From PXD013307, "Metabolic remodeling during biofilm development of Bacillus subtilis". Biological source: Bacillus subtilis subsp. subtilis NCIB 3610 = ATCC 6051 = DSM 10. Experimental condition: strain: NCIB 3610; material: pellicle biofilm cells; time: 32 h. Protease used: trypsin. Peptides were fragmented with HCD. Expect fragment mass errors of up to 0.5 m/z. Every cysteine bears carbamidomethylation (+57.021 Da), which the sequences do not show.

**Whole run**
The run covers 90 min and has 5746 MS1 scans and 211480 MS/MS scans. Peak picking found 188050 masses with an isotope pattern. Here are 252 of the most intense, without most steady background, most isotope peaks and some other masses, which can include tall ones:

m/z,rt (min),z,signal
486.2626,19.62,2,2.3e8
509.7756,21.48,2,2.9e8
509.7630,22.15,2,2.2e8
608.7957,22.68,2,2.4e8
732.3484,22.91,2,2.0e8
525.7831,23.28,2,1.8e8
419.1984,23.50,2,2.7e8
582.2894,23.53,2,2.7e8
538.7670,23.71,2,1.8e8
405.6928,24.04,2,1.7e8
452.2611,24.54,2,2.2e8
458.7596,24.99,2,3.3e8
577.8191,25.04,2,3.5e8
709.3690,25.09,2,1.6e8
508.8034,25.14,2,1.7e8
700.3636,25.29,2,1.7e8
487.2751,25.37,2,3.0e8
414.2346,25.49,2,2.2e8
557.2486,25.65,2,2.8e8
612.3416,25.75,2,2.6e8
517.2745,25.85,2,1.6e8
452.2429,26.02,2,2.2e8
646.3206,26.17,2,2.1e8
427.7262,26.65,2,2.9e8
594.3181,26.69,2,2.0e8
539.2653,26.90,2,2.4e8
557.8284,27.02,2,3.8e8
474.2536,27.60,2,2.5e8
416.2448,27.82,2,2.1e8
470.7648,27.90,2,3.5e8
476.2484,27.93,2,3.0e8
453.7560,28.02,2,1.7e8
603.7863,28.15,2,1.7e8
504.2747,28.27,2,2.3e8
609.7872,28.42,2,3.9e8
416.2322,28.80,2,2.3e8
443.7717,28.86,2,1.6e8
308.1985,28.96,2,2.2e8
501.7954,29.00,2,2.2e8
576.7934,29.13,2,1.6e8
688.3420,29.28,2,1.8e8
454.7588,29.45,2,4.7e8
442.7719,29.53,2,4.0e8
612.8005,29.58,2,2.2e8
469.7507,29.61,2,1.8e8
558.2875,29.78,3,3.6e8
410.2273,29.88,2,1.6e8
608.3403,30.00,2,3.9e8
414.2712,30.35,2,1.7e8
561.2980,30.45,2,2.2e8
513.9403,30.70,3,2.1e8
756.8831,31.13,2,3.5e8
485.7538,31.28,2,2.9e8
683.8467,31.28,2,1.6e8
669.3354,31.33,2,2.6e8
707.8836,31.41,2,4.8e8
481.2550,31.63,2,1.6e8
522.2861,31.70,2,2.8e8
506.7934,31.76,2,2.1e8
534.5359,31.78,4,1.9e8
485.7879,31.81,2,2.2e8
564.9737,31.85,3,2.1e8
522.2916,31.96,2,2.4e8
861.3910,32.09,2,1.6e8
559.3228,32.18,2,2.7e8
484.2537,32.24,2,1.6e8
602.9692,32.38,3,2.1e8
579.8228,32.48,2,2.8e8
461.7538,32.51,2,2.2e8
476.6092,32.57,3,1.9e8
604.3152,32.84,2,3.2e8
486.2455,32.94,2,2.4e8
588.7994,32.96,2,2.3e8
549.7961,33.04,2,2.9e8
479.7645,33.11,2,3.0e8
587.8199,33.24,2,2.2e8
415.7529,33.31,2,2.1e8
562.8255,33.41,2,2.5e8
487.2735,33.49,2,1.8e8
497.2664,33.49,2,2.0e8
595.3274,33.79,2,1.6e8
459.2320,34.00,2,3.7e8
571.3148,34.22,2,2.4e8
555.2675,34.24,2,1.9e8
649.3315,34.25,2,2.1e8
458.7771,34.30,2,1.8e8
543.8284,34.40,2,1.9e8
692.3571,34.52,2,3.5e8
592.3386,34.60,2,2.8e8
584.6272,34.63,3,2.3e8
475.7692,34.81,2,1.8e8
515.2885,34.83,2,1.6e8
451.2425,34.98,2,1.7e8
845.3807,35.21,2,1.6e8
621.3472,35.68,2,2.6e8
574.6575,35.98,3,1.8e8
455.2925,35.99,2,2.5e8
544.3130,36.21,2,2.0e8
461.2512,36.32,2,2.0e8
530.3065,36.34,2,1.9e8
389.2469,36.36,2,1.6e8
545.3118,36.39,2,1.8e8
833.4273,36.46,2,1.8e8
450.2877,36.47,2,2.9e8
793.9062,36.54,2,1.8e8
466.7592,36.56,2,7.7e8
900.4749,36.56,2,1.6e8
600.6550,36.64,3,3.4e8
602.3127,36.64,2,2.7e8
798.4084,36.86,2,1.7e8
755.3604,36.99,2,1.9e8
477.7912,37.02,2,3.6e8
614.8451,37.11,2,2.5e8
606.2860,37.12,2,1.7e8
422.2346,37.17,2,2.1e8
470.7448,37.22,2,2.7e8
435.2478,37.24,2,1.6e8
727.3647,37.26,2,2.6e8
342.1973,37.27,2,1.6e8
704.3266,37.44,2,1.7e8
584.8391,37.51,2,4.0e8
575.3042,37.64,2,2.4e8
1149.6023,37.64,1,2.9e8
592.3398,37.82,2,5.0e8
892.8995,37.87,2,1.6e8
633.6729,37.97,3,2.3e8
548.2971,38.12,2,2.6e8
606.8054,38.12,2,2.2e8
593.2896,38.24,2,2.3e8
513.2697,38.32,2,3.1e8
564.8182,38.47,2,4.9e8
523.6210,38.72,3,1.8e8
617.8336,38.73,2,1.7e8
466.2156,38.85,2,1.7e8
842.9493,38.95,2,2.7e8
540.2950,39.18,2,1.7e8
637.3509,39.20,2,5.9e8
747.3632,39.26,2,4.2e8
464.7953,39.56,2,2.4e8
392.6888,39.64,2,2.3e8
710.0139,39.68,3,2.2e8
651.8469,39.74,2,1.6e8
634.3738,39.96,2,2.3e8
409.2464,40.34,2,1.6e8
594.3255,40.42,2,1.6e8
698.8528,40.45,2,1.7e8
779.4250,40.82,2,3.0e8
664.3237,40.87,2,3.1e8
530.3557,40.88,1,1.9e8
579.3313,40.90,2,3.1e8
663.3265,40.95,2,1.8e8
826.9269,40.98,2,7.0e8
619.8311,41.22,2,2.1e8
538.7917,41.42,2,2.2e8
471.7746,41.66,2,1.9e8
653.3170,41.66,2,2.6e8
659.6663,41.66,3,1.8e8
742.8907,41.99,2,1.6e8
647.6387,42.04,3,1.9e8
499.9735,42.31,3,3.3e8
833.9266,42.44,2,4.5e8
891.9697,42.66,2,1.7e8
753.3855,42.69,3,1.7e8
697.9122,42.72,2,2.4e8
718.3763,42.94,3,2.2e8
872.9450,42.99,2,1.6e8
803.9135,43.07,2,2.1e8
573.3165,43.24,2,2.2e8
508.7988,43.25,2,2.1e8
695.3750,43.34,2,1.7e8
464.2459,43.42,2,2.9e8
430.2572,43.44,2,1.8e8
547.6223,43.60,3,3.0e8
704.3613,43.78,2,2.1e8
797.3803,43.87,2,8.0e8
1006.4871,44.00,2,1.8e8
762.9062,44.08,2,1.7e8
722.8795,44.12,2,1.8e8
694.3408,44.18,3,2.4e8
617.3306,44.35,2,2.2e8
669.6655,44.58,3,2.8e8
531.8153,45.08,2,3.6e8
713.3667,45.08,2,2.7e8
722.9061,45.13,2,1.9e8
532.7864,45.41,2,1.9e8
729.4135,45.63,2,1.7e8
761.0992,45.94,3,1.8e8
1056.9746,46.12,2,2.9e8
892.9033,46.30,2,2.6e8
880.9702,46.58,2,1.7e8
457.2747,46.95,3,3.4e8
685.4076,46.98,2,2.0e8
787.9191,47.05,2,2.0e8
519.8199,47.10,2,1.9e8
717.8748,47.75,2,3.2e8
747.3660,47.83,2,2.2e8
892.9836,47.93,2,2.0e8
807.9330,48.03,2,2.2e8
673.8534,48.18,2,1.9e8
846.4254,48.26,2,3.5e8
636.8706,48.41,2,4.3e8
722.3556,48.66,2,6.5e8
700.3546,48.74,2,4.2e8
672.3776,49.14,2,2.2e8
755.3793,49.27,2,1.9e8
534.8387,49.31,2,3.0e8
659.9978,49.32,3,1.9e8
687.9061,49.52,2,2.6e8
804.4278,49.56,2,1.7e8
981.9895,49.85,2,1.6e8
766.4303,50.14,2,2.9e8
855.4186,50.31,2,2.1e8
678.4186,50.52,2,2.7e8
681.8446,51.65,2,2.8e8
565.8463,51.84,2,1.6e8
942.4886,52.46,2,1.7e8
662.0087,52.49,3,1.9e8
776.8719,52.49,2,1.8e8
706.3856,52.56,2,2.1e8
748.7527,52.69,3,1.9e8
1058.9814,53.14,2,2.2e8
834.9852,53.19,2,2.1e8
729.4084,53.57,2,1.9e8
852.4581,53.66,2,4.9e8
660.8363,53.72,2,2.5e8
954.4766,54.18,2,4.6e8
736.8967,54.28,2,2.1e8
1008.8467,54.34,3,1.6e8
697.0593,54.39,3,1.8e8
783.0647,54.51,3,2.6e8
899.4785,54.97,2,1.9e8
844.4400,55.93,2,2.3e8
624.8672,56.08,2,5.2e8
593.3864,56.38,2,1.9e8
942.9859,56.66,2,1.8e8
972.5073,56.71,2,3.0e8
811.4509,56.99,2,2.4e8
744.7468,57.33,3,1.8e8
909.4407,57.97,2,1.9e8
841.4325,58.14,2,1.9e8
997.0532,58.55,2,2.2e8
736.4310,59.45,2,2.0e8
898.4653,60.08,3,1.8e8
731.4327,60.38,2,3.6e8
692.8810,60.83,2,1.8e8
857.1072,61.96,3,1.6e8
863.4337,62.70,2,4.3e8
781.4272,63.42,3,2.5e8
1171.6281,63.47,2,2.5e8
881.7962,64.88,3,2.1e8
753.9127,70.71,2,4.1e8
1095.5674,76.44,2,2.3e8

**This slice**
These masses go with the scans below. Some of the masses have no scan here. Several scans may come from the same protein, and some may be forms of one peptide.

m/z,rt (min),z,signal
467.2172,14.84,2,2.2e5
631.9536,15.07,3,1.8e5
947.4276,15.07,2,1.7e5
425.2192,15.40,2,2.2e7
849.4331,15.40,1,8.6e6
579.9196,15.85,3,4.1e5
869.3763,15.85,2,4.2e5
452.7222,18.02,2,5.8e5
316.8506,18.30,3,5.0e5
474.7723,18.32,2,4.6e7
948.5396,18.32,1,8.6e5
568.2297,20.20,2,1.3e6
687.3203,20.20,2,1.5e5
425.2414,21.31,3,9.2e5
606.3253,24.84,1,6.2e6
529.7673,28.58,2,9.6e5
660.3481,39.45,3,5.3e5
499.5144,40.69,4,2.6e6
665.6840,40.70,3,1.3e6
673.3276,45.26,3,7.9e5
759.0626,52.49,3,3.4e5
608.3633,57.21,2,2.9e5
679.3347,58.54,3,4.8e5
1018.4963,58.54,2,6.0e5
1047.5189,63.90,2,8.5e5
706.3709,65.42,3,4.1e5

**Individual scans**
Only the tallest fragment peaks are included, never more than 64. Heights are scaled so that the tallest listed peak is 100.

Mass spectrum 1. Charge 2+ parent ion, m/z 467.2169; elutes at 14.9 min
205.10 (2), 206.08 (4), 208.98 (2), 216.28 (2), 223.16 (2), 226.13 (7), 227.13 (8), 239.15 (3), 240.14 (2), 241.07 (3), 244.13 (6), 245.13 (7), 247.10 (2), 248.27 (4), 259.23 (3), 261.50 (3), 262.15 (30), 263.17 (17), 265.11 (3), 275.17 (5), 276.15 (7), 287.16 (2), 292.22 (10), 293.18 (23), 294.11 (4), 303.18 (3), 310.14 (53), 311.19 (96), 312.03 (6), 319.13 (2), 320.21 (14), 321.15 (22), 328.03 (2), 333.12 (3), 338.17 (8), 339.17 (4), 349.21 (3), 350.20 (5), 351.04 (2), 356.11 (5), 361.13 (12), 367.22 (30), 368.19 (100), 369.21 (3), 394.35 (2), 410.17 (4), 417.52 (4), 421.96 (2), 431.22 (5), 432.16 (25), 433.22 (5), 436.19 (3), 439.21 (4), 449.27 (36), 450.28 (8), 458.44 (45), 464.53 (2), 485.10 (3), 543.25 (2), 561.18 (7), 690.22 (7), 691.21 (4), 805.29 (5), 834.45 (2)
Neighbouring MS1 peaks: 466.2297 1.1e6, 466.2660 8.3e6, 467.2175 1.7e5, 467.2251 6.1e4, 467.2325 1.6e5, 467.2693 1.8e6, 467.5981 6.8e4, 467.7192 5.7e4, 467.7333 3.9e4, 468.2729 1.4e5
Peak annotations: 262.15: y2 +SR, 361.13: y3 +V, 432.16: y4 +A, 561.18: y5 +E, 690.22: y6 +E, 805.29: y7 +D, 245.13: y2-NH3, 543.25: y5-H2O, 227.13: b2-NH3, 356.11: b3-NH3, 485.10: b4-NH3, 458.44: p-H2O²⁺, 433.22: y4 M+1
Best match: QDEEAVSR (prob. 99%)
From: Putative oxidoreductase YtkK (ytkK, O34308)

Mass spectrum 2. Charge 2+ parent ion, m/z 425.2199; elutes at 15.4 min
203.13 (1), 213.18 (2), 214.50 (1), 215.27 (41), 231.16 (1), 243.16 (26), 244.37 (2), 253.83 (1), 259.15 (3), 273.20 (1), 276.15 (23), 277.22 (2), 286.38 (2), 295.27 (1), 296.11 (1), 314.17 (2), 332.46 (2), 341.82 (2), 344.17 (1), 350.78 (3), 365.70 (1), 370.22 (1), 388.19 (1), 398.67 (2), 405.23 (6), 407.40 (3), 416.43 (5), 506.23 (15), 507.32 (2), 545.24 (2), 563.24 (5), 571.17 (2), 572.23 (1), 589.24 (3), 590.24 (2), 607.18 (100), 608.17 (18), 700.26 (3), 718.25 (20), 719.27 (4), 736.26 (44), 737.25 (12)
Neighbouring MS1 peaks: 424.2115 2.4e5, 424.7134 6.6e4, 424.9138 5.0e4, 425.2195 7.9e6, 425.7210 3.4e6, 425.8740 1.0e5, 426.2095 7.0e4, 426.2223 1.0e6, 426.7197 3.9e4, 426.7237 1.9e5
Peak annotations: 276.15: y2 +TR, 405.23: y3 +E, 506.23: y4 +T, 607.18: y5 +T, 736.26: y6 +E, 243.16: b2 +IE, 259.15: y2-NH3, 589.24: y5-H2O, 718.25: y6-H2O, 215.27: a2, 416.43: p-H2O²⁺, 507.32: y4 M+1, 608.17: y5 M+1, 737.25: y6 M+1
Best match: IETTETR (prob. 99%)
From: Large ribosomal subunit protein bL17 (rplQ, P20277)

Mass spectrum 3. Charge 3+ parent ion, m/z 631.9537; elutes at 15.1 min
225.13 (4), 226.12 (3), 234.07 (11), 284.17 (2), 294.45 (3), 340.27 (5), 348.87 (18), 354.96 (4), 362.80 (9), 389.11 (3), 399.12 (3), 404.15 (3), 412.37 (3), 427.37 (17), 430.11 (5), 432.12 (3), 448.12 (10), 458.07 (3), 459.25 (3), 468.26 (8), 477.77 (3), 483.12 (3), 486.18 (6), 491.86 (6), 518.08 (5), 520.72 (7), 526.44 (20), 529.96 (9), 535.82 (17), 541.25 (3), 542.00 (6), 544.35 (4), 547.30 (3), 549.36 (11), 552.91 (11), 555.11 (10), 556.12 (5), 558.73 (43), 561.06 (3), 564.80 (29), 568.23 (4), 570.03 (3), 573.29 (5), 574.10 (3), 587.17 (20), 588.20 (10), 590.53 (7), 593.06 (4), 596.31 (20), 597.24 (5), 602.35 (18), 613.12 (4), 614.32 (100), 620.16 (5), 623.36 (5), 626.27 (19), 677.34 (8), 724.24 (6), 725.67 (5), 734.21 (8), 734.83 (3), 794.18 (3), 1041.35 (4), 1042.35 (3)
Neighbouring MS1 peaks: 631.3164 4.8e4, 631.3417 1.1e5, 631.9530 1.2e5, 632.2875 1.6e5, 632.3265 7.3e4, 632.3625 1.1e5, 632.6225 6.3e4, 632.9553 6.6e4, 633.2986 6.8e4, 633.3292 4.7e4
Peak annotations: 541.25: y5, 1041.35: y9, 459.25: b4, 587.17: b5 +Q, 724.24: b6 +H, 362.80: b6²⁺, 491.86: b8²⁺ +EE, 677.34: b11²⁺ +ENQ, 734.21: b12²⁺ +N, 535.82: b13³⁺ +H, 564.80: b14³⁺ +S, 602.35: b15³⁺ +I, 558.73: b14-H2O³⁺, 427.37: b7²⁺ or y4, 448.12: y8-NH3²⁺ or y8-H2O²⁺, 626.27: p-H2O³⁺, 588.20: b5 M+1, 1042.35: y9 M+1
Best match: RSSQQHEEENQNHSIA (prob. 99%)
From: Sporulation protein YhaL (yhaL, O07520)

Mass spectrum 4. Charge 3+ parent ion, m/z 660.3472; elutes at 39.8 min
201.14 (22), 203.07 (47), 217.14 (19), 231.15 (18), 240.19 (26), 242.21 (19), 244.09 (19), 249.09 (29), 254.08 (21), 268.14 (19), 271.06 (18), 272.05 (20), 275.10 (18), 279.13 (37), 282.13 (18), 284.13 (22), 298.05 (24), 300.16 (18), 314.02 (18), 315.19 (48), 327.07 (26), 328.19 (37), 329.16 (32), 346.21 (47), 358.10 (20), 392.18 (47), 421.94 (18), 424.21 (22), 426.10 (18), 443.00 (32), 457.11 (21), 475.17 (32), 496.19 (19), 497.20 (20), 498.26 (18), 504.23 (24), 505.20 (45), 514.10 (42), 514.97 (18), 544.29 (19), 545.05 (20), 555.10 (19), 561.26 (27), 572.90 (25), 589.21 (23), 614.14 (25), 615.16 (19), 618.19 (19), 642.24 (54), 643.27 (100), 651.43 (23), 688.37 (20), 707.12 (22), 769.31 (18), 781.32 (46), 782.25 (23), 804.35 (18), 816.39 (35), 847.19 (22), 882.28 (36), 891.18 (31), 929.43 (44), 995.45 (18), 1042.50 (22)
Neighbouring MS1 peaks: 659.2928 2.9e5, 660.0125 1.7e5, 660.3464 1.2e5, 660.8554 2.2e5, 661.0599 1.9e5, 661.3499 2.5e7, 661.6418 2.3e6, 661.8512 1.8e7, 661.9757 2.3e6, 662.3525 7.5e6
Peak annotations: none
Best match: no confident match

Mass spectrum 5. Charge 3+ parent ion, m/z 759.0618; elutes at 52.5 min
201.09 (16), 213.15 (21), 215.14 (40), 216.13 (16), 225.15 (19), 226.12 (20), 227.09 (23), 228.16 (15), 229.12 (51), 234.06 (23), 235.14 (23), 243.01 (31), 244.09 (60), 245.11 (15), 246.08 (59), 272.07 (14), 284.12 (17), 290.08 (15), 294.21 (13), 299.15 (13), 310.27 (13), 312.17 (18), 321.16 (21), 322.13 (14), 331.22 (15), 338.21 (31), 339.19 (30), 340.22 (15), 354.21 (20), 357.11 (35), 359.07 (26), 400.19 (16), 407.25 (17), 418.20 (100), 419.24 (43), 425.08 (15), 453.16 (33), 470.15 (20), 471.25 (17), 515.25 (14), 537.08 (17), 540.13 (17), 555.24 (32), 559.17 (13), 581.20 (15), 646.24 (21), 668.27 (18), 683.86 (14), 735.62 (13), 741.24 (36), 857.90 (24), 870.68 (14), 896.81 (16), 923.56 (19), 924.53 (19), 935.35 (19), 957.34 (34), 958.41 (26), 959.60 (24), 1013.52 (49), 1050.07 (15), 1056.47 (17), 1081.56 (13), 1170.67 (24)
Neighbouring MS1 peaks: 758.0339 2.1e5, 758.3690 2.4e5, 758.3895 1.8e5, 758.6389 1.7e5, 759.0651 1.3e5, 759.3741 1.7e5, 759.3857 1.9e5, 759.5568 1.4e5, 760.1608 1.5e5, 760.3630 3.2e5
Peak annotations: 646.24: y6, 1081.56: y10, 857.90: y17²⁺, 923.56: y18²⁺ +M, 246.08: b2 +MN, 359.07: b3 +I, 470.15: y4-H2O
Best match: MNIAMTGGTGFLGQHLTGVLTR (prob. 90%)
From: Epimerase family protein YfhF (yfhF, O31574)

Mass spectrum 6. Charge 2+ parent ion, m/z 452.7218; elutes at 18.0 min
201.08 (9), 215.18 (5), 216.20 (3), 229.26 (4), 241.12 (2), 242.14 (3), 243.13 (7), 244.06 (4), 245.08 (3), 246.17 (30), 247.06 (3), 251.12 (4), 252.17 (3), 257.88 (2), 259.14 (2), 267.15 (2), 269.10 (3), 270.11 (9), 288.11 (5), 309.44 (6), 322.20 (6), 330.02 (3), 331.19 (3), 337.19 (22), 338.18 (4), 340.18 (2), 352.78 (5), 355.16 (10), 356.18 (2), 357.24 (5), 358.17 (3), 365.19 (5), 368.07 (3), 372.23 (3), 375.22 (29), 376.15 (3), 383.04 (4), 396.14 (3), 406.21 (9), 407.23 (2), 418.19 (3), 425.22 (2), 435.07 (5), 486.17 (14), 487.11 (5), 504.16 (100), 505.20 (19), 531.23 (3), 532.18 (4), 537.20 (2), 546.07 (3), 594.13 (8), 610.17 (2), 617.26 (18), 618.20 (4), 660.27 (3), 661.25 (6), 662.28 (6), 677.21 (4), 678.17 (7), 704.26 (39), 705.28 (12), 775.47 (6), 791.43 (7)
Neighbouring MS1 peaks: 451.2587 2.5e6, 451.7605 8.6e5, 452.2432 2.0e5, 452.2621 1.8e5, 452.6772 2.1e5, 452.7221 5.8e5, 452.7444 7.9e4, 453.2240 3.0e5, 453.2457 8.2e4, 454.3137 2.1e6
Peak annotations: 246.17: y2 +AR, 375.22: y3 +E, 504.16: y4 +E, 617.26: y5 +I, 704.26: y6 +S, 775.47: y7 +A, 201.08: b2 +EA, 288.11: b3 +S, 486.17: y4-H2O, 270.11: b3-H2O, 376.15: y3 M+1, 505.20: y4 M+1, 618.20: y5 M+1, 705.28: y6 M+1
Best match: EASIEEAR (prob. 99%)
From: Putative oxidoreductase YtkK (ytkK, O34308)

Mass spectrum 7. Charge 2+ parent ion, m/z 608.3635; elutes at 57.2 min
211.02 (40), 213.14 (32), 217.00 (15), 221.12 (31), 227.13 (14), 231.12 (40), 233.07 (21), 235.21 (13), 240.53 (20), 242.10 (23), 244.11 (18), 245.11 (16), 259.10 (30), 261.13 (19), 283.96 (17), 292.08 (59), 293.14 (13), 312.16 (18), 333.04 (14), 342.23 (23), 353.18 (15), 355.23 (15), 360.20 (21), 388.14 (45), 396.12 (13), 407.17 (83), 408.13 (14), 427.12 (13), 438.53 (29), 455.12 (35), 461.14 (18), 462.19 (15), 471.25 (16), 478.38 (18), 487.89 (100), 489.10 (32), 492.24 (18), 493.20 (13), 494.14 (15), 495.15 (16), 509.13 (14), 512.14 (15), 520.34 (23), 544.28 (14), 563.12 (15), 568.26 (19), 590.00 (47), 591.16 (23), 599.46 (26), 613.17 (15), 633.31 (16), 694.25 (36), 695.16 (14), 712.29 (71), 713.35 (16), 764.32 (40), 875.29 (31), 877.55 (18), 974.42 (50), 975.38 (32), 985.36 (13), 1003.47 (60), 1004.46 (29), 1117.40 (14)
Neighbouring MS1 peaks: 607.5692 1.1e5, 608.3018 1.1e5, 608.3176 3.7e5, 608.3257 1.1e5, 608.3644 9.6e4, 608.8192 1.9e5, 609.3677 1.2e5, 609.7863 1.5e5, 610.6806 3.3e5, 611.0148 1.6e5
Peak annotations: 407.17: y3 +PYK, 520.34: y4 +L, 633.31: y5 +I, 764.32: y6 +M, 877.55: y7 +L, 974.42: y8 +P, 487.89: y8²⁺, 544.28: y9²⁺ +L, 242.10: b3 +GAL, 292.08: y2-H2O, 599.46: p-H2O²⁺, 408.13: y3 M+1, 975.38: y8 M+1
Best match: GALPLMILPYK (prob. 95%)
From: Epimerase family protein YfhF (yfhF, O31574)

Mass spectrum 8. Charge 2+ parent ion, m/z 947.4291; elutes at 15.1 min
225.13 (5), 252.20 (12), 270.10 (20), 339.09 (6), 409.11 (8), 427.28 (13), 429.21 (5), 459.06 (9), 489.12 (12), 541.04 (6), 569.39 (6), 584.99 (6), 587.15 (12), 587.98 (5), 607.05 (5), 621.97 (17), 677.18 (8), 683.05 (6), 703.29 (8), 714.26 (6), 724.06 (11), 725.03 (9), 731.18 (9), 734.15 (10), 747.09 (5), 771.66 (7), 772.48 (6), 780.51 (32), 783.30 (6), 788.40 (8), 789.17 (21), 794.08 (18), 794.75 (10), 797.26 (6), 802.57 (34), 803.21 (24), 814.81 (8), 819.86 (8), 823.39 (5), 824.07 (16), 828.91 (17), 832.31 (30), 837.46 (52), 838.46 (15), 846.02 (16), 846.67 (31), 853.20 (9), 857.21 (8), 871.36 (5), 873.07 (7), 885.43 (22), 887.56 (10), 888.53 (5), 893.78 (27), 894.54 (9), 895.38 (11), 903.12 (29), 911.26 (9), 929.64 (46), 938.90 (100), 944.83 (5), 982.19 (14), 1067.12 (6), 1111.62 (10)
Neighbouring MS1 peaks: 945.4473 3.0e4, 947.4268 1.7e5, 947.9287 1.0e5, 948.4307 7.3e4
The same neutral mass as scan 3, in a different charge state and at about the same time. Shared peaks include that scan's b4, b5, b6, b11²⁺ and y5.
Peak annotations: 427.28: y4, 541.04: y5 +N, 783.30: y7 +NQ, 459.06: b4, 587.15: b5 +Q, 724.06: b6 +H, 853.20: b7 +E, 982.19: b8 +E, 677.18: b11²⁺ +ENQ, 802.57: b13²⁺ +NH, 846.67: b14²⁺ +S, 409.11: y4-H2O, 587.98: b5 M+1
Best match: RSSQQHEEENQNHSIA (prob. 99%)
From: Sporulation protein YhaL (yhaL, O07520)

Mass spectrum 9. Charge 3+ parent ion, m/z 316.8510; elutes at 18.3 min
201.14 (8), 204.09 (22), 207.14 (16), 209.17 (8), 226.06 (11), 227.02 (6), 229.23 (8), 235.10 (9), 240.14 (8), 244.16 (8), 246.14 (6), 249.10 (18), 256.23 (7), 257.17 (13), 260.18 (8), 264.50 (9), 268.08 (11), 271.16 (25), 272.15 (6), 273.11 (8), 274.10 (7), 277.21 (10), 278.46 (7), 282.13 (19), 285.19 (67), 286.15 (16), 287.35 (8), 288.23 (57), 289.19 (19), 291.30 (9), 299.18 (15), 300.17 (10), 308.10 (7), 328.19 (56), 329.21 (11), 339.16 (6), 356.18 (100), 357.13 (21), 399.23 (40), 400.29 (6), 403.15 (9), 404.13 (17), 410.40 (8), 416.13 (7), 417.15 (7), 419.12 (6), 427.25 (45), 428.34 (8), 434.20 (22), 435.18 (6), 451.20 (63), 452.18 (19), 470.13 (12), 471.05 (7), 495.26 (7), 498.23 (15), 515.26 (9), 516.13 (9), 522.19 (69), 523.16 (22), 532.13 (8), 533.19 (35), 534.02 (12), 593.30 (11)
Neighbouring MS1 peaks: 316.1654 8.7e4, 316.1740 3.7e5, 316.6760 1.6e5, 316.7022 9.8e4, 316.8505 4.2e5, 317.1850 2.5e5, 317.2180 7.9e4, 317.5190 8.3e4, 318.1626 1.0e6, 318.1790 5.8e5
Peak annotations: 288.23: y2 +IR, 451.20: y3 +Y, 522.19: y4 +A, 593.30: y5 +A, 285.19: b2 +RQ, 356.18: b3 +A, 427.25: b4 +A, 498.23: b5 +A, 271.16: y2-NH3, 434.20: y3-NH3, 268.08: b2-NH3, 339.16: b3-NH3, 257.17: a2, 328.19: a3, 357.13: b3 M+1, 428.34: b4 M+1, 435.18: y3-NH3 M+1, 452.18: y3 M+1, 523.16: y4 M+1
Best match: RQAAAYIR (prob. 98%)
From: Large ribosomal subunit protein bL17 (rplQ, P20277)

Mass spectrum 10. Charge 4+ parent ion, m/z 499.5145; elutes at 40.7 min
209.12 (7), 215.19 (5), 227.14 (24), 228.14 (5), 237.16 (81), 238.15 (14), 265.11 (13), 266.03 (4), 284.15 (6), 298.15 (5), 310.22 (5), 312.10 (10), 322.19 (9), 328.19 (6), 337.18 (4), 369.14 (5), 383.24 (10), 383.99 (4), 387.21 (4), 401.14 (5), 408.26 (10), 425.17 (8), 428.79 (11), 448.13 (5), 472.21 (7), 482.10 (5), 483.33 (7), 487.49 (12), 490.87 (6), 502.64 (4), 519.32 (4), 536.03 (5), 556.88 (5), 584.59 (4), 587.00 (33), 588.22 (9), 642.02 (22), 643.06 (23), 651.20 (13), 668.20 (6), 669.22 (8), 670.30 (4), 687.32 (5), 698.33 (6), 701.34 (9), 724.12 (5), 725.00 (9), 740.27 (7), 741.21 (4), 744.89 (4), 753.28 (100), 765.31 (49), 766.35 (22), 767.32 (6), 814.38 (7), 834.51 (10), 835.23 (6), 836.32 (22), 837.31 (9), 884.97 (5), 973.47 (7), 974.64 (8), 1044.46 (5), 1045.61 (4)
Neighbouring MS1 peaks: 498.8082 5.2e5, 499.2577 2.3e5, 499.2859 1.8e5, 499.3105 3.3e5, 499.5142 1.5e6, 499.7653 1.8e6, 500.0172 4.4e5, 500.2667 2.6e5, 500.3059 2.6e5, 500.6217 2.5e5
Peak annotations: 312.10: y2 +HR, 425.17: y3 +L, 668.20: y5 +GW, 765.31: y6 +P, 383.24: y6²⁺, 836.32: y7 +A, 973.47: y8 +H, 487.49: y8²⁺, 1044.46: y9 +A, 587.00: y11²⁺ +GA, 753.28: y14²⁺ +GFQ, 834.51: y15²⁺ +Y, 884.97: y16²⁺ +T, 227.14: b2 +II, 328.19: b3 +T, 408.26: y3-NH3, 209.12: b2-H2O, 310.22: b3-H2O, 651.20: y12²⁺ or y5-NH3, 766.35: y6 M+1, 837.31: y7 M+1
Best match: IITYGFQGAAHAPGWLHR (prob. 99%)
From: Putative oxidoreductase YtkK (ytkK, O34308)

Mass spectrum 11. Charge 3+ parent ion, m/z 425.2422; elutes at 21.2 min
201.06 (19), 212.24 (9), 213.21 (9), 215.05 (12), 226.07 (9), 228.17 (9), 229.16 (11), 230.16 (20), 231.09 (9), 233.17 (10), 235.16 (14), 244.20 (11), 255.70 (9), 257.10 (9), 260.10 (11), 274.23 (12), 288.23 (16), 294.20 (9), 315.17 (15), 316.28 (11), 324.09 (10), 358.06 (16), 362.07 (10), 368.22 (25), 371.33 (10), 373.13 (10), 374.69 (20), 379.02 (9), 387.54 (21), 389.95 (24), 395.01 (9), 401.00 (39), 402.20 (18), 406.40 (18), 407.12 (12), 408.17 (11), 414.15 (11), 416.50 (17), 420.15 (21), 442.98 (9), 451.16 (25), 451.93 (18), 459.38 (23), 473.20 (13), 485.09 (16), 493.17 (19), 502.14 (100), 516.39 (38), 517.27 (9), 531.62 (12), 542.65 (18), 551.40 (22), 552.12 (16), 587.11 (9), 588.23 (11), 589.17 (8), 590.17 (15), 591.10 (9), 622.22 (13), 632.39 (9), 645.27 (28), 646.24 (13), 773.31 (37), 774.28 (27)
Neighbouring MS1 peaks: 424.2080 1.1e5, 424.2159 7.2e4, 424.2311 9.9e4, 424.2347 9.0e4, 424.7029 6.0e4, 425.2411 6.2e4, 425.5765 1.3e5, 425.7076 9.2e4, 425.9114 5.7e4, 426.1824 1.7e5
Peak annotations: 288.23: y2 +LR, 401.00: y3 +L, 516.39: y4 +D, 645.27: y5 +E, 773.31: y6 +K, 451.16: y7²⁺ +K, 502.14: y8²⁺ +T, 551.40: y9²⁺ +V, 373.13: b4, 315.17: b6²⁺ +KK, 517.27: y4 M+1, 646.24: y5 M+1
Best match: GDVTKKEDLLR (prob. 99%)
From: Putative oxidoreductase YtkK (ytkK, O34308)

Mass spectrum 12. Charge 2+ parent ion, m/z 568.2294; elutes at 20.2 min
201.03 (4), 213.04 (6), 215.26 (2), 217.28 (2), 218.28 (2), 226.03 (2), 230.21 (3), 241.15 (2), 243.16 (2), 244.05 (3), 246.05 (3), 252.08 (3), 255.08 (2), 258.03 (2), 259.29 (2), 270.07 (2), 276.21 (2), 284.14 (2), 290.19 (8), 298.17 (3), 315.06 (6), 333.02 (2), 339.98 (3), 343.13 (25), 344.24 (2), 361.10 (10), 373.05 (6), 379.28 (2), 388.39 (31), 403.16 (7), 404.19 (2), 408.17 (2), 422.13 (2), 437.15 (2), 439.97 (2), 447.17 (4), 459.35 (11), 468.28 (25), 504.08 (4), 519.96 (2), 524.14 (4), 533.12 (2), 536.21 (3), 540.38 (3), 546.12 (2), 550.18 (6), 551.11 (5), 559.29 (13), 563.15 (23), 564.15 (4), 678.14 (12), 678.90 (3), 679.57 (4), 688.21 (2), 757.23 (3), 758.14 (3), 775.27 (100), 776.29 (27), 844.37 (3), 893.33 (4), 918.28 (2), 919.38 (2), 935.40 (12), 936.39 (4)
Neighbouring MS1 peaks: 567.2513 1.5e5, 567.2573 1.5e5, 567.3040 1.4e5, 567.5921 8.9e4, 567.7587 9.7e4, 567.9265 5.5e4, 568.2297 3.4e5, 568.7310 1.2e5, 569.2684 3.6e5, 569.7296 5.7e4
Peak annotations: 290.19: y2 +DR, 403.16: y3 +L, 563.15: y4 +C, 678.14: y5 +D, 775.27: y6 +P, 388.39: y6²⁺, 935.40: y7 +C, 468.28: y7²⁺, 201.03: b2 +EA, 361.10: b3 +C, 757.23: y6-H2O, 459.35: y7-H2O²⁺, 343.13: b3-H2O, 559.29: p-H2O²⁺, 404.19: y3 M+1, 564.15: y4 M+1, 776.29: y6 M+1, 936.39: y7 M+1
Best match: EACPDCLDR (prob. 99%)
From: Putative oxidoreductase YtkK (ytkK, O34308)

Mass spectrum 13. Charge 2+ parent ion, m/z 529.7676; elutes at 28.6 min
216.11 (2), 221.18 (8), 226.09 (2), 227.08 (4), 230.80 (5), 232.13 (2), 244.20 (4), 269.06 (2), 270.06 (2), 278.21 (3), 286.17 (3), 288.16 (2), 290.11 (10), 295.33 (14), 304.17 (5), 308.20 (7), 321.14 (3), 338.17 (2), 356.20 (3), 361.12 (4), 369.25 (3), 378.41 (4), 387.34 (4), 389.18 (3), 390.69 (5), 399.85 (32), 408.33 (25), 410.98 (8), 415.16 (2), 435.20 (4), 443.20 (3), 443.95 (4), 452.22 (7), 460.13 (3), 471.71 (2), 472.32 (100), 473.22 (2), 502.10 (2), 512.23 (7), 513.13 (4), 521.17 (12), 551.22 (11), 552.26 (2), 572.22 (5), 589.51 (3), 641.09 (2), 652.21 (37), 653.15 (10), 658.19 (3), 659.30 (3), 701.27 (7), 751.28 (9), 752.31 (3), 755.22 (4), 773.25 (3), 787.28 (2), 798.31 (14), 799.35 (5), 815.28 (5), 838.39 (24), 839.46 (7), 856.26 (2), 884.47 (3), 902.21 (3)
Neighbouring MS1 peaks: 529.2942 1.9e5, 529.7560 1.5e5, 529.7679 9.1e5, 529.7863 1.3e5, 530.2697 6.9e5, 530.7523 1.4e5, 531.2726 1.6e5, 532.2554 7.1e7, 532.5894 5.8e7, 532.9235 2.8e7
Peak annotations: 338.17: y2 +YR, 452.22: y3 +N, 551.22: y4 +V, 652.21: y5 +T, 751.28: y6 +V, 838.39: y7 +S, 221.18: b2 +GY, 308.20: b3 +S, 884.47: b8, 321.14: y2-NH3, 435.20: y3-NH3, 290.11: b3-H2O, 389.18: b4-H2O, 552.26: y4 M+1, 653.15: y5 M+1, 752.31: y6 M+1, 839.46: y7 M+1
Best match: GYSVTVNYR (prob. 99%)
From: Putative oxidoreductase YtkK (ytkK, O34308)

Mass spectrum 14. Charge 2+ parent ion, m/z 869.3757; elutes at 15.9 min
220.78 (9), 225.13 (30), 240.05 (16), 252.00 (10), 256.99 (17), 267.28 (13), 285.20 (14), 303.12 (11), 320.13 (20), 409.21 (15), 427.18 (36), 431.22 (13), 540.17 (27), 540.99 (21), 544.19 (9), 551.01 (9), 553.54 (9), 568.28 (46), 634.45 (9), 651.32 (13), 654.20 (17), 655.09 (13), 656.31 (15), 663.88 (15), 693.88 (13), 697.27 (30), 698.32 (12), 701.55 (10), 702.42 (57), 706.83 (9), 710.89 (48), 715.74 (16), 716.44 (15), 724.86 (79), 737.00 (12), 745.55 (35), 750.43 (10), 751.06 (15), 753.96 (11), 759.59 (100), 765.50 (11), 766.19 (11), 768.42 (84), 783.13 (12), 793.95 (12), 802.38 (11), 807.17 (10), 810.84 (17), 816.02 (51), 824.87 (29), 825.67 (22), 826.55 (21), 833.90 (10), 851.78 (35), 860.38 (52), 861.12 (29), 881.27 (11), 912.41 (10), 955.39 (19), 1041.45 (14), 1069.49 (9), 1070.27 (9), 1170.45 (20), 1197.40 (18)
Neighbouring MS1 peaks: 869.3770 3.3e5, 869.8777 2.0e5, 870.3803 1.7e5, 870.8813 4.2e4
Against scan 3, the neutral mass is about 156.10 Da lighter. Recurring here: scan 3's y9. Shifted by that mass: that scan's b4 to 303.12 (b3 here), b5 to 431.22 (b4 here), b6 to 568.28 (b5 here).
Peak annotations: 427.18: y4, 912.41: y8, 1041.45: y9 +E, 1170.45: y10 +E, 303.12: b3 +SSQ, 431.22: b4 +Q, 568.28: b5 +H, 697.27: b6 +E, 955.39: b8 +EE, 1069.49: b9 +N, 1197.40: b10 +Q, 724.86: b12²⁺ +NH, 768.42: b13²⁺ +S, 409.21: y4-H2O, 651.32: y6-H2O, 540.17: a5, 860.38: p-H2O²⁺, 698.32: b6 M+1
Best match: SSQQHEEENQNHSIA (prob. 99%)
From: Sporulation protein YhaL (yhaL, O07520)

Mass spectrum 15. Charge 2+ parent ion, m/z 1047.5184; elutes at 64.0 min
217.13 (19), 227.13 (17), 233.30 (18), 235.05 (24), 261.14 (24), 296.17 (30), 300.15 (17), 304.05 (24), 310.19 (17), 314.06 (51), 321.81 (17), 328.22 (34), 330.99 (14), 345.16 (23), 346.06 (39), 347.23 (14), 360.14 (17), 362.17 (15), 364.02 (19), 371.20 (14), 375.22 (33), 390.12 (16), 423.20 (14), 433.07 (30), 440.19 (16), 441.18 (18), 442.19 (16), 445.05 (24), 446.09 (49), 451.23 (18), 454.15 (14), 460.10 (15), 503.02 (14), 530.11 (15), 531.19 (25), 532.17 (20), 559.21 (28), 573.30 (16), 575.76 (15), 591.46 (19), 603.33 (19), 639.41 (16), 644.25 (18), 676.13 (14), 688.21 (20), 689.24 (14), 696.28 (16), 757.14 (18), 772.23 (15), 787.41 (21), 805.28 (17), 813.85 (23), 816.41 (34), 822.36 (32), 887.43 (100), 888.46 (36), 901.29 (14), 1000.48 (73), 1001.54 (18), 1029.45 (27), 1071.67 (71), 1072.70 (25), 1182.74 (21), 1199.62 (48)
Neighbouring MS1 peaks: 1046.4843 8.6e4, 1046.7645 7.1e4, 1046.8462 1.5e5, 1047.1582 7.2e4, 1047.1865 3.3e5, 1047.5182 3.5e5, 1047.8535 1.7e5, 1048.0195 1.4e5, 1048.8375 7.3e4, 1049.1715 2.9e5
Peak annotations: 375.22: y3 +SLR, 446.09: y4 +A, 559.21: y5 +L, 688.21: y6 +E, 816.41: y7 +Q, 887.43: y8 +A, 1000.48: y9 +I, 1071.67: y10 +A, 1199.62: y11 +Q, 822.36: y15²⁺, 217.13: b2 +ES, 364.02: b3 +F, 451.23: b4 +S, 346.06: b3-H2O, 433.07: b4-H2O, 530.11: b5-H2O, 423.20: a4, 888.46: y8 M+1, 1001.54: y9 M+1, 1072.70: y10 M+1
Best match: ESFSPSEMQAIAQELASLR (prob. 99%)
From: UPF0435 protein YfkK (yfkK, O35019)

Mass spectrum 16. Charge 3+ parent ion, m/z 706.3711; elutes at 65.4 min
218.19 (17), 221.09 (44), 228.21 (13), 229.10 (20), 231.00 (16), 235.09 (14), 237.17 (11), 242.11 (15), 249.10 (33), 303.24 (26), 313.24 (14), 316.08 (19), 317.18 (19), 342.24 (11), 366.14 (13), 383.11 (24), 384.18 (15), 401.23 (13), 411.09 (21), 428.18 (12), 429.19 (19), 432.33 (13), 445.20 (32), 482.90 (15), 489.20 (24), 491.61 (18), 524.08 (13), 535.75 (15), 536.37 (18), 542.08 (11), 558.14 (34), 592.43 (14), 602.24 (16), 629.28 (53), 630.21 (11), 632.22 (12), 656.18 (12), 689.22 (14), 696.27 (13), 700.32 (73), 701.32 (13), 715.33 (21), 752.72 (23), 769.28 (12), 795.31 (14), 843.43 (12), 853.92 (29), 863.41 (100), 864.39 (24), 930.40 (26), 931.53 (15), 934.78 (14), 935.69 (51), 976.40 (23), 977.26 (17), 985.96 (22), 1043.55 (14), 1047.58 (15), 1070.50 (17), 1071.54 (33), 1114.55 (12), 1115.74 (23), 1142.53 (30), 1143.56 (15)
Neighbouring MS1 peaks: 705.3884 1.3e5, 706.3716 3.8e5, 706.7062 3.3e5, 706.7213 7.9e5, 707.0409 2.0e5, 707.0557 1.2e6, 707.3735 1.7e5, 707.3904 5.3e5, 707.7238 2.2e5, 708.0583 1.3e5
Peak annotations: 303.24: y2 +RK, 489.20: y4 +AD, 602.24: y5 +I, 715.33: y6 +L, 843.43: y7 +Q, 930.40: y8 +S, 1043.55: y9 +L, 1114.55: y10 +A, 558.14: y10²⁺, 696.27: y12²⁺ +EF, 752.72: y13²⁺ +L, 853.92: y15²⁺ +SD, 934.78: y16²⁺ +Y, 249.10: b2 +FT, 231.00: b2-H2O, 221.09: a2, 985.96: b17²⁺ or y17²⁺, 700.32: p-H2O³⁺, 931.53: y8 M+1
Best match: FTYSDLEFALSQLIADRK (prob. 99%)
From: Epimerase family protein YfhF (yfhF, O31574)

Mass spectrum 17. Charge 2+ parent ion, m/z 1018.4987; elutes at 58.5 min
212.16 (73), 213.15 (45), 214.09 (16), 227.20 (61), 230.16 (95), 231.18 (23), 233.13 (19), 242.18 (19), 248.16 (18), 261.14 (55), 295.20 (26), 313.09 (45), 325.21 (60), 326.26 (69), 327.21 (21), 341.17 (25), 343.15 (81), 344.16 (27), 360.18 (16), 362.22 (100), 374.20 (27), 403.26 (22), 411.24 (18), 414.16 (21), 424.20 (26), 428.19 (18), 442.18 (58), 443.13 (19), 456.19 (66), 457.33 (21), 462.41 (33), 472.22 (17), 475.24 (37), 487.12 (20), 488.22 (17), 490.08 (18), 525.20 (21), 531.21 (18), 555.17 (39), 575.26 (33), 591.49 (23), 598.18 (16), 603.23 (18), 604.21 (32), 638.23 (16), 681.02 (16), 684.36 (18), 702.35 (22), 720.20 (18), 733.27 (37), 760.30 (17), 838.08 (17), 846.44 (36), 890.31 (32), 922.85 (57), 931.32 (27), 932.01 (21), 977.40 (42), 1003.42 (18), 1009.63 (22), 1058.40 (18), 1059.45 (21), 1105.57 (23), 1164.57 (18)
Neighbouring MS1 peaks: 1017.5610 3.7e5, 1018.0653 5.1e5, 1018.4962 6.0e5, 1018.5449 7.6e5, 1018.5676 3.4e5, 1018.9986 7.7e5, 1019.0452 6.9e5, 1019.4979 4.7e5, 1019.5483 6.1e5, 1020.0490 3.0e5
Peak annotations: 362.22: y3 +SQK, 475.24: y4 +I, 604.21: y5 +E, 733.27: y6 +E, 846.44: y7 +I, 977.40: y8 +M, 1105.57: y9 +Q, 487.12: b5, 931.32: b9, 1059.45: b10 +Q, 598.18: b6-H2O, 1009.63: p-H2O²⁺
Best match: SSPNTETLTQMIEEISQK (prob. 90%)
From: UPF0435 protein YfkK (yfkK, O35019)

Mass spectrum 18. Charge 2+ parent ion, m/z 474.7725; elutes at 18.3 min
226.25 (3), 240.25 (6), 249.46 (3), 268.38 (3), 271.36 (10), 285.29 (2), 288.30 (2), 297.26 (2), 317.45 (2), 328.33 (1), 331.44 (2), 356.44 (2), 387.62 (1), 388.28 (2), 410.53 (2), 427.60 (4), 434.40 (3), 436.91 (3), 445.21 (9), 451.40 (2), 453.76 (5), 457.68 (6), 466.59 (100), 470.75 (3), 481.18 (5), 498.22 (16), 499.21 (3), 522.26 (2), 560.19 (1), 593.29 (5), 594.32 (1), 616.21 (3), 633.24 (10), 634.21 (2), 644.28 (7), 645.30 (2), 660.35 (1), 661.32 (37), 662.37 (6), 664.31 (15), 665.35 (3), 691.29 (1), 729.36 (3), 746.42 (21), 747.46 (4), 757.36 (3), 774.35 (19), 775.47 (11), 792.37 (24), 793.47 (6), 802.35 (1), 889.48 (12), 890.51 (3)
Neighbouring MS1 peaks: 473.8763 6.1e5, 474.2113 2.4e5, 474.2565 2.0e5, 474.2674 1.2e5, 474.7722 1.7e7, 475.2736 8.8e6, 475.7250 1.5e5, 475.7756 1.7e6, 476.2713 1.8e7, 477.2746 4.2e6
The same neutral mass as scan 9, at another charge and at about the same time. The peaks in common include that scan's b5, y4 and y5.
Peak annotations: 522.26: y4, 593.29: y5 +A, 664.31: y6 +A, 792.37: y7 +Q, 498.22: b5, 661.32: b6 +Y, 774.35: b7 +I, 481.18: b5-NH3, 644.28: b6-NH3, 757.36: b7-NH3, 633.24: a6, 746.42: a7, 466.59: p-NH3²⁺, 499.21: b5 M+1, 594.32: y5 M+1, 645.30: b6-NH3 M+1, 662.37: b6 M+1, 665.35: y6 M+1, 775.47: b7 M+1, 793.47: y7 M+1
Best match: RQAAAYIR (prob. 99%)
From: Large ribosomal subunit protein bL17 (rplQ, P20277)

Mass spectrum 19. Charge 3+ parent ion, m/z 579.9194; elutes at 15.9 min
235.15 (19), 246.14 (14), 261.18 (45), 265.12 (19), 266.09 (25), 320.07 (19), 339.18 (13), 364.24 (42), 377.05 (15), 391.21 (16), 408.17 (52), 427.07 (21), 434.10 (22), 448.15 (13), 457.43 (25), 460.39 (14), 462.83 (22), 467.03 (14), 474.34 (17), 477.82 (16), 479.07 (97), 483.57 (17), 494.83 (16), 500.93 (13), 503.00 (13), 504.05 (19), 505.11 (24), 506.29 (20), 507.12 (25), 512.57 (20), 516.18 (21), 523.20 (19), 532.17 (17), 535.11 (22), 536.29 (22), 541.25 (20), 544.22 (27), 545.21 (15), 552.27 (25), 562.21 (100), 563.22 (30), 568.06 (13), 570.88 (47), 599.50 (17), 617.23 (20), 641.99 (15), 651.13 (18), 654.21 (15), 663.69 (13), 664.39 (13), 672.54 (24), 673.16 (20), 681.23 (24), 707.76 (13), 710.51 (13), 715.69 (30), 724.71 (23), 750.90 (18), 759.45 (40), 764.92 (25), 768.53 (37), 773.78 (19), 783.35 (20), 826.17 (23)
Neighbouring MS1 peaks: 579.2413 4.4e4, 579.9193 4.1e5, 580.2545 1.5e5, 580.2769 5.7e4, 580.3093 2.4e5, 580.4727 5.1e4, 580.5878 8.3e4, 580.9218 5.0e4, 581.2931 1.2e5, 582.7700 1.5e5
Same neutral mass as scan 14, in a different charge state and at about the same time. Recurring here: scan 14's b12²⁺, b13²⁺ and y4.
Peak annotations: 427.07: y4, 541.25: y5 +N, 783.35: y7 +NQ, 654.21: y11²⁺, 535.11: b9²⁺, 599.50: b10²⁺ +Q, 724.71: b12²⁺ +NH, 768.53: b13²⁺ +S, 759.45: b13-H2O²⁺, 826.17: y14²⁺ or b7
Best match: SSQQHEEENQNHSIA (prob. 99%)
From: Sporulation protein YhaL (yhaL, O07520)

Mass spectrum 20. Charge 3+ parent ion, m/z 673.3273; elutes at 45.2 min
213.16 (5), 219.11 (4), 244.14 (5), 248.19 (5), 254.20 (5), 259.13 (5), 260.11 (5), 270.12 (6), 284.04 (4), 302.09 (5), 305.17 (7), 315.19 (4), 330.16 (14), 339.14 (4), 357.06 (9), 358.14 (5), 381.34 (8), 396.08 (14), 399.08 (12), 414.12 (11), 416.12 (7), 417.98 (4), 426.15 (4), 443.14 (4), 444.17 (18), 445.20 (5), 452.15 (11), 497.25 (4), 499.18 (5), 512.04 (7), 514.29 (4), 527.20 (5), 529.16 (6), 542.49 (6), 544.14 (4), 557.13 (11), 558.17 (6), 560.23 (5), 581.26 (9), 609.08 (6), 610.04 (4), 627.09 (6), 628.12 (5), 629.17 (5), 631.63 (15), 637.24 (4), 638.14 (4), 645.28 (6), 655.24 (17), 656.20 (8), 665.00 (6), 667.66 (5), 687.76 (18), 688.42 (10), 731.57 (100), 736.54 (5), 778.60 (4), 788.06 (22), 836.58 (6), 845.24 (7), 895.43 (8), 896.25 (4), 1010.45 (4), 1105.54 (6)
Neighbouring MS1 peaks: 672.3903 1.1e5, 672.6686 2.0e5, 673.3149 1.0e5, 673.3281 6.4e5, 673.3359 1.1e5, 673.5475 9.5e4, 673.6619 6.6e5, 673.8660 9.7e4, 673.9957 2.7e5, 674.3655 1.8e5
Peak annotations: none
Best match: not identified

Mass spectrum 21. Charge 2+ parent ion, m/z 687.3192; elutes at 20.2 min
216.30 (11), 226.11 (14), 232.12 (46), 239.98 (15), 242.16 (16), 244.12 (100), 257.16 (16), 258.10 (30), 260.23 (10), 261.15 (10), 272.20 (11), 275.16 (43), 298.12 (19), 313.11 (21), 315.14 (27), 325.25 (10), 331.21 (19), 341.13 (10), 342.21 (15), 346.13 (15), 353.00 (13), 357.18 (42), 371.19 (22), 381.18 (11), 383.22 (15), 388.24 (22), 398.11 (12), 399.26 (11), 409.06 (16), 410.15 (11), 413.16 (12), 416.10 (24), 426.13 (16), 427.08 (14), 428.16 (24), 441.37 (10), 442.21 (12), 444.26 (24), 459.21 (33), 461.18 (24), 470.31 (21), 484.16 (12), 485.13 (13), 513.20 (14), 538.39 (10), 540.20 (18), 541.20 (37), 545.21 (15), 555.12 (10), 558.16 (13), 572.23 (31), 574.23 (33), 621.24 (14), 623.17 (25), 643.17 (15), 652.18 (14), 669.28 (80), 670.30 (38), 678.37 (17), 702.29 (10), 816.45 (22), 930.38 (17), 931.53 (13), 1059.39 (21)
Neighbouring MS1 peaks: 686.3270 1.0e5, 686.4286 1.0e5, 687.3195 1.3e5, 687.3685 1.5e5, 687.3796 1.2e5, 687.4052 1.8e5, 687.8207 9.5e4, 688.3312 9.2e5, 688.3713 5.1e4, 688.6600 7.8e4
Peak annotations: 275.16: y2 +QK, 388.24: y3 +L, 459.21: y4 +A, 574.23: y5 +D, 702.29: y6 +Q, 816.45: y7 +N, 930.38: y8 +N, 1059.39: y9 +E, 315.14: b3 +ANE, 444.26: b4 +E, 558.16: b5 +N, 257.16: y2-H2O, 371.19: y3-NH3, 441.37: y4-H2O, 442.21: y4-NH3, 298.12: b3-NH3, 426.13: b4-H2O, 540.20: b5-H2O, 541.20: b5-NH3, 416.10: a4, 678.37: p-H2O²⁺, 931.53: y8 M+1
Best match: ANEENNQDALQK (prob. 99%)
From: Large ribosomal subunit protein bL17 (rplQ, P20277)

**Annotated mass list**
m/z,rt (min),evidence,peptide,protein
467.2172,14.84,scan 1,QDEEAVSR,ytkK
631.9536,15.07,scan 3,RSSQQHEEENQNHSIA,yhaL
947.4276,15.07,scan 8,RSSQQHEEENQNHSIA,yhaL
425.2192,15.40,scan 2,IETTETR,rplQ
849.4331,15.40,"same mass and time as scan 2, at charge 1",IETTETR,rplQ
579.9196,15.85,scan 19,SSQQHEEENQNHSIA,yhaL
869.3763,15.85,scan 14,SSQQHEEENQNHSIA,yhaL
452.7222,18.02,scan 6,EASIEEAR,ytkK
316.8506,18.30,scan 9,RQAAAYIR,rplQ
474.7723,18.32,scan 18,RQAAAYIR,rplQ
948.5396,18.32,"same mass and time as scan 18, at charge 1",RQAAAYIR,rplQ
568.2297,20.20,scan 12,EACPDCLDR,ytkK
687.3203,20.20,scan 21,ANEENNQDALQK,rplQ
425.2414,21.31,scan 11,GDVTKKEDLLR,ytkK
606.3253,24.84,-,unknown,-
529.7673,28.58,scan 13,GYSVTVNYR,ytkK
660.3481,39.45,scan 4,unknown,-
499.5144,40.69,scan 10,IITYGFQGAAHAPGWLHR,ytkK
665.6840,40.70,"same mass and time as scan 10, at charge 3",IITYGFQGAAHAPGWLHR,ytkK
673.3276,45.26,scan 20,unknown,-
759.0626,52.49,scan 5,MNIAMTGGTGFLGQHLTGVLTR,yfhF
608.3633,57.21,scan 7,GALPLMILPYK,yfhF
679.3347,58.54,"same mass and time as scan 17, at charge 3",SSPNTETLTQMIEEISQK,yfkK
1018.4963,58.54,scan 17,SSPNTETLTQMIEEISQK,yfkK
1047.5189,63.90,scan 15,ESFSPSEMQAIAQELASLR,yfkK
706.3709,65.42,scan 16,FTYSDLEFALSQLIADRK,yfhF

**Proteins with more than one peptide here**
- Scans 1, 6, 10, 11, 12 and 13: 6 peptides of Putative oxidoreductase YtkK (ytkK, O34308). These scans cover residues 25-41, 44-52, 58-68, 135-152 and 194-201 of its 255 residues.
- Scans 2, 9, 18 and 21: 3 peptides of Large ribosomal subunit protein bL17 (rplQ, P20277). These scans cover residues 30-36, 60-67 and 71-82 of its 120 residues.
- Scans 3, 8, 14 and 19: 2 peptides of Sporulation protein YhaL (yhaL, O07520). These scans cover residues 55-70 of its 70 residues.
- Scans 5, 7 and 16: 3 peptides of Epimerase family protein YfhF (yfhF, O31574). These scans cover residues 1-22, 172-182 and 284-301 of its 303 residues.
- Scans 15 and 17: 2 peptides of UPF0435 protein YfkK (yfkK, O35019). These scans cover residues 2-19 and 52-70 of its 71 residues.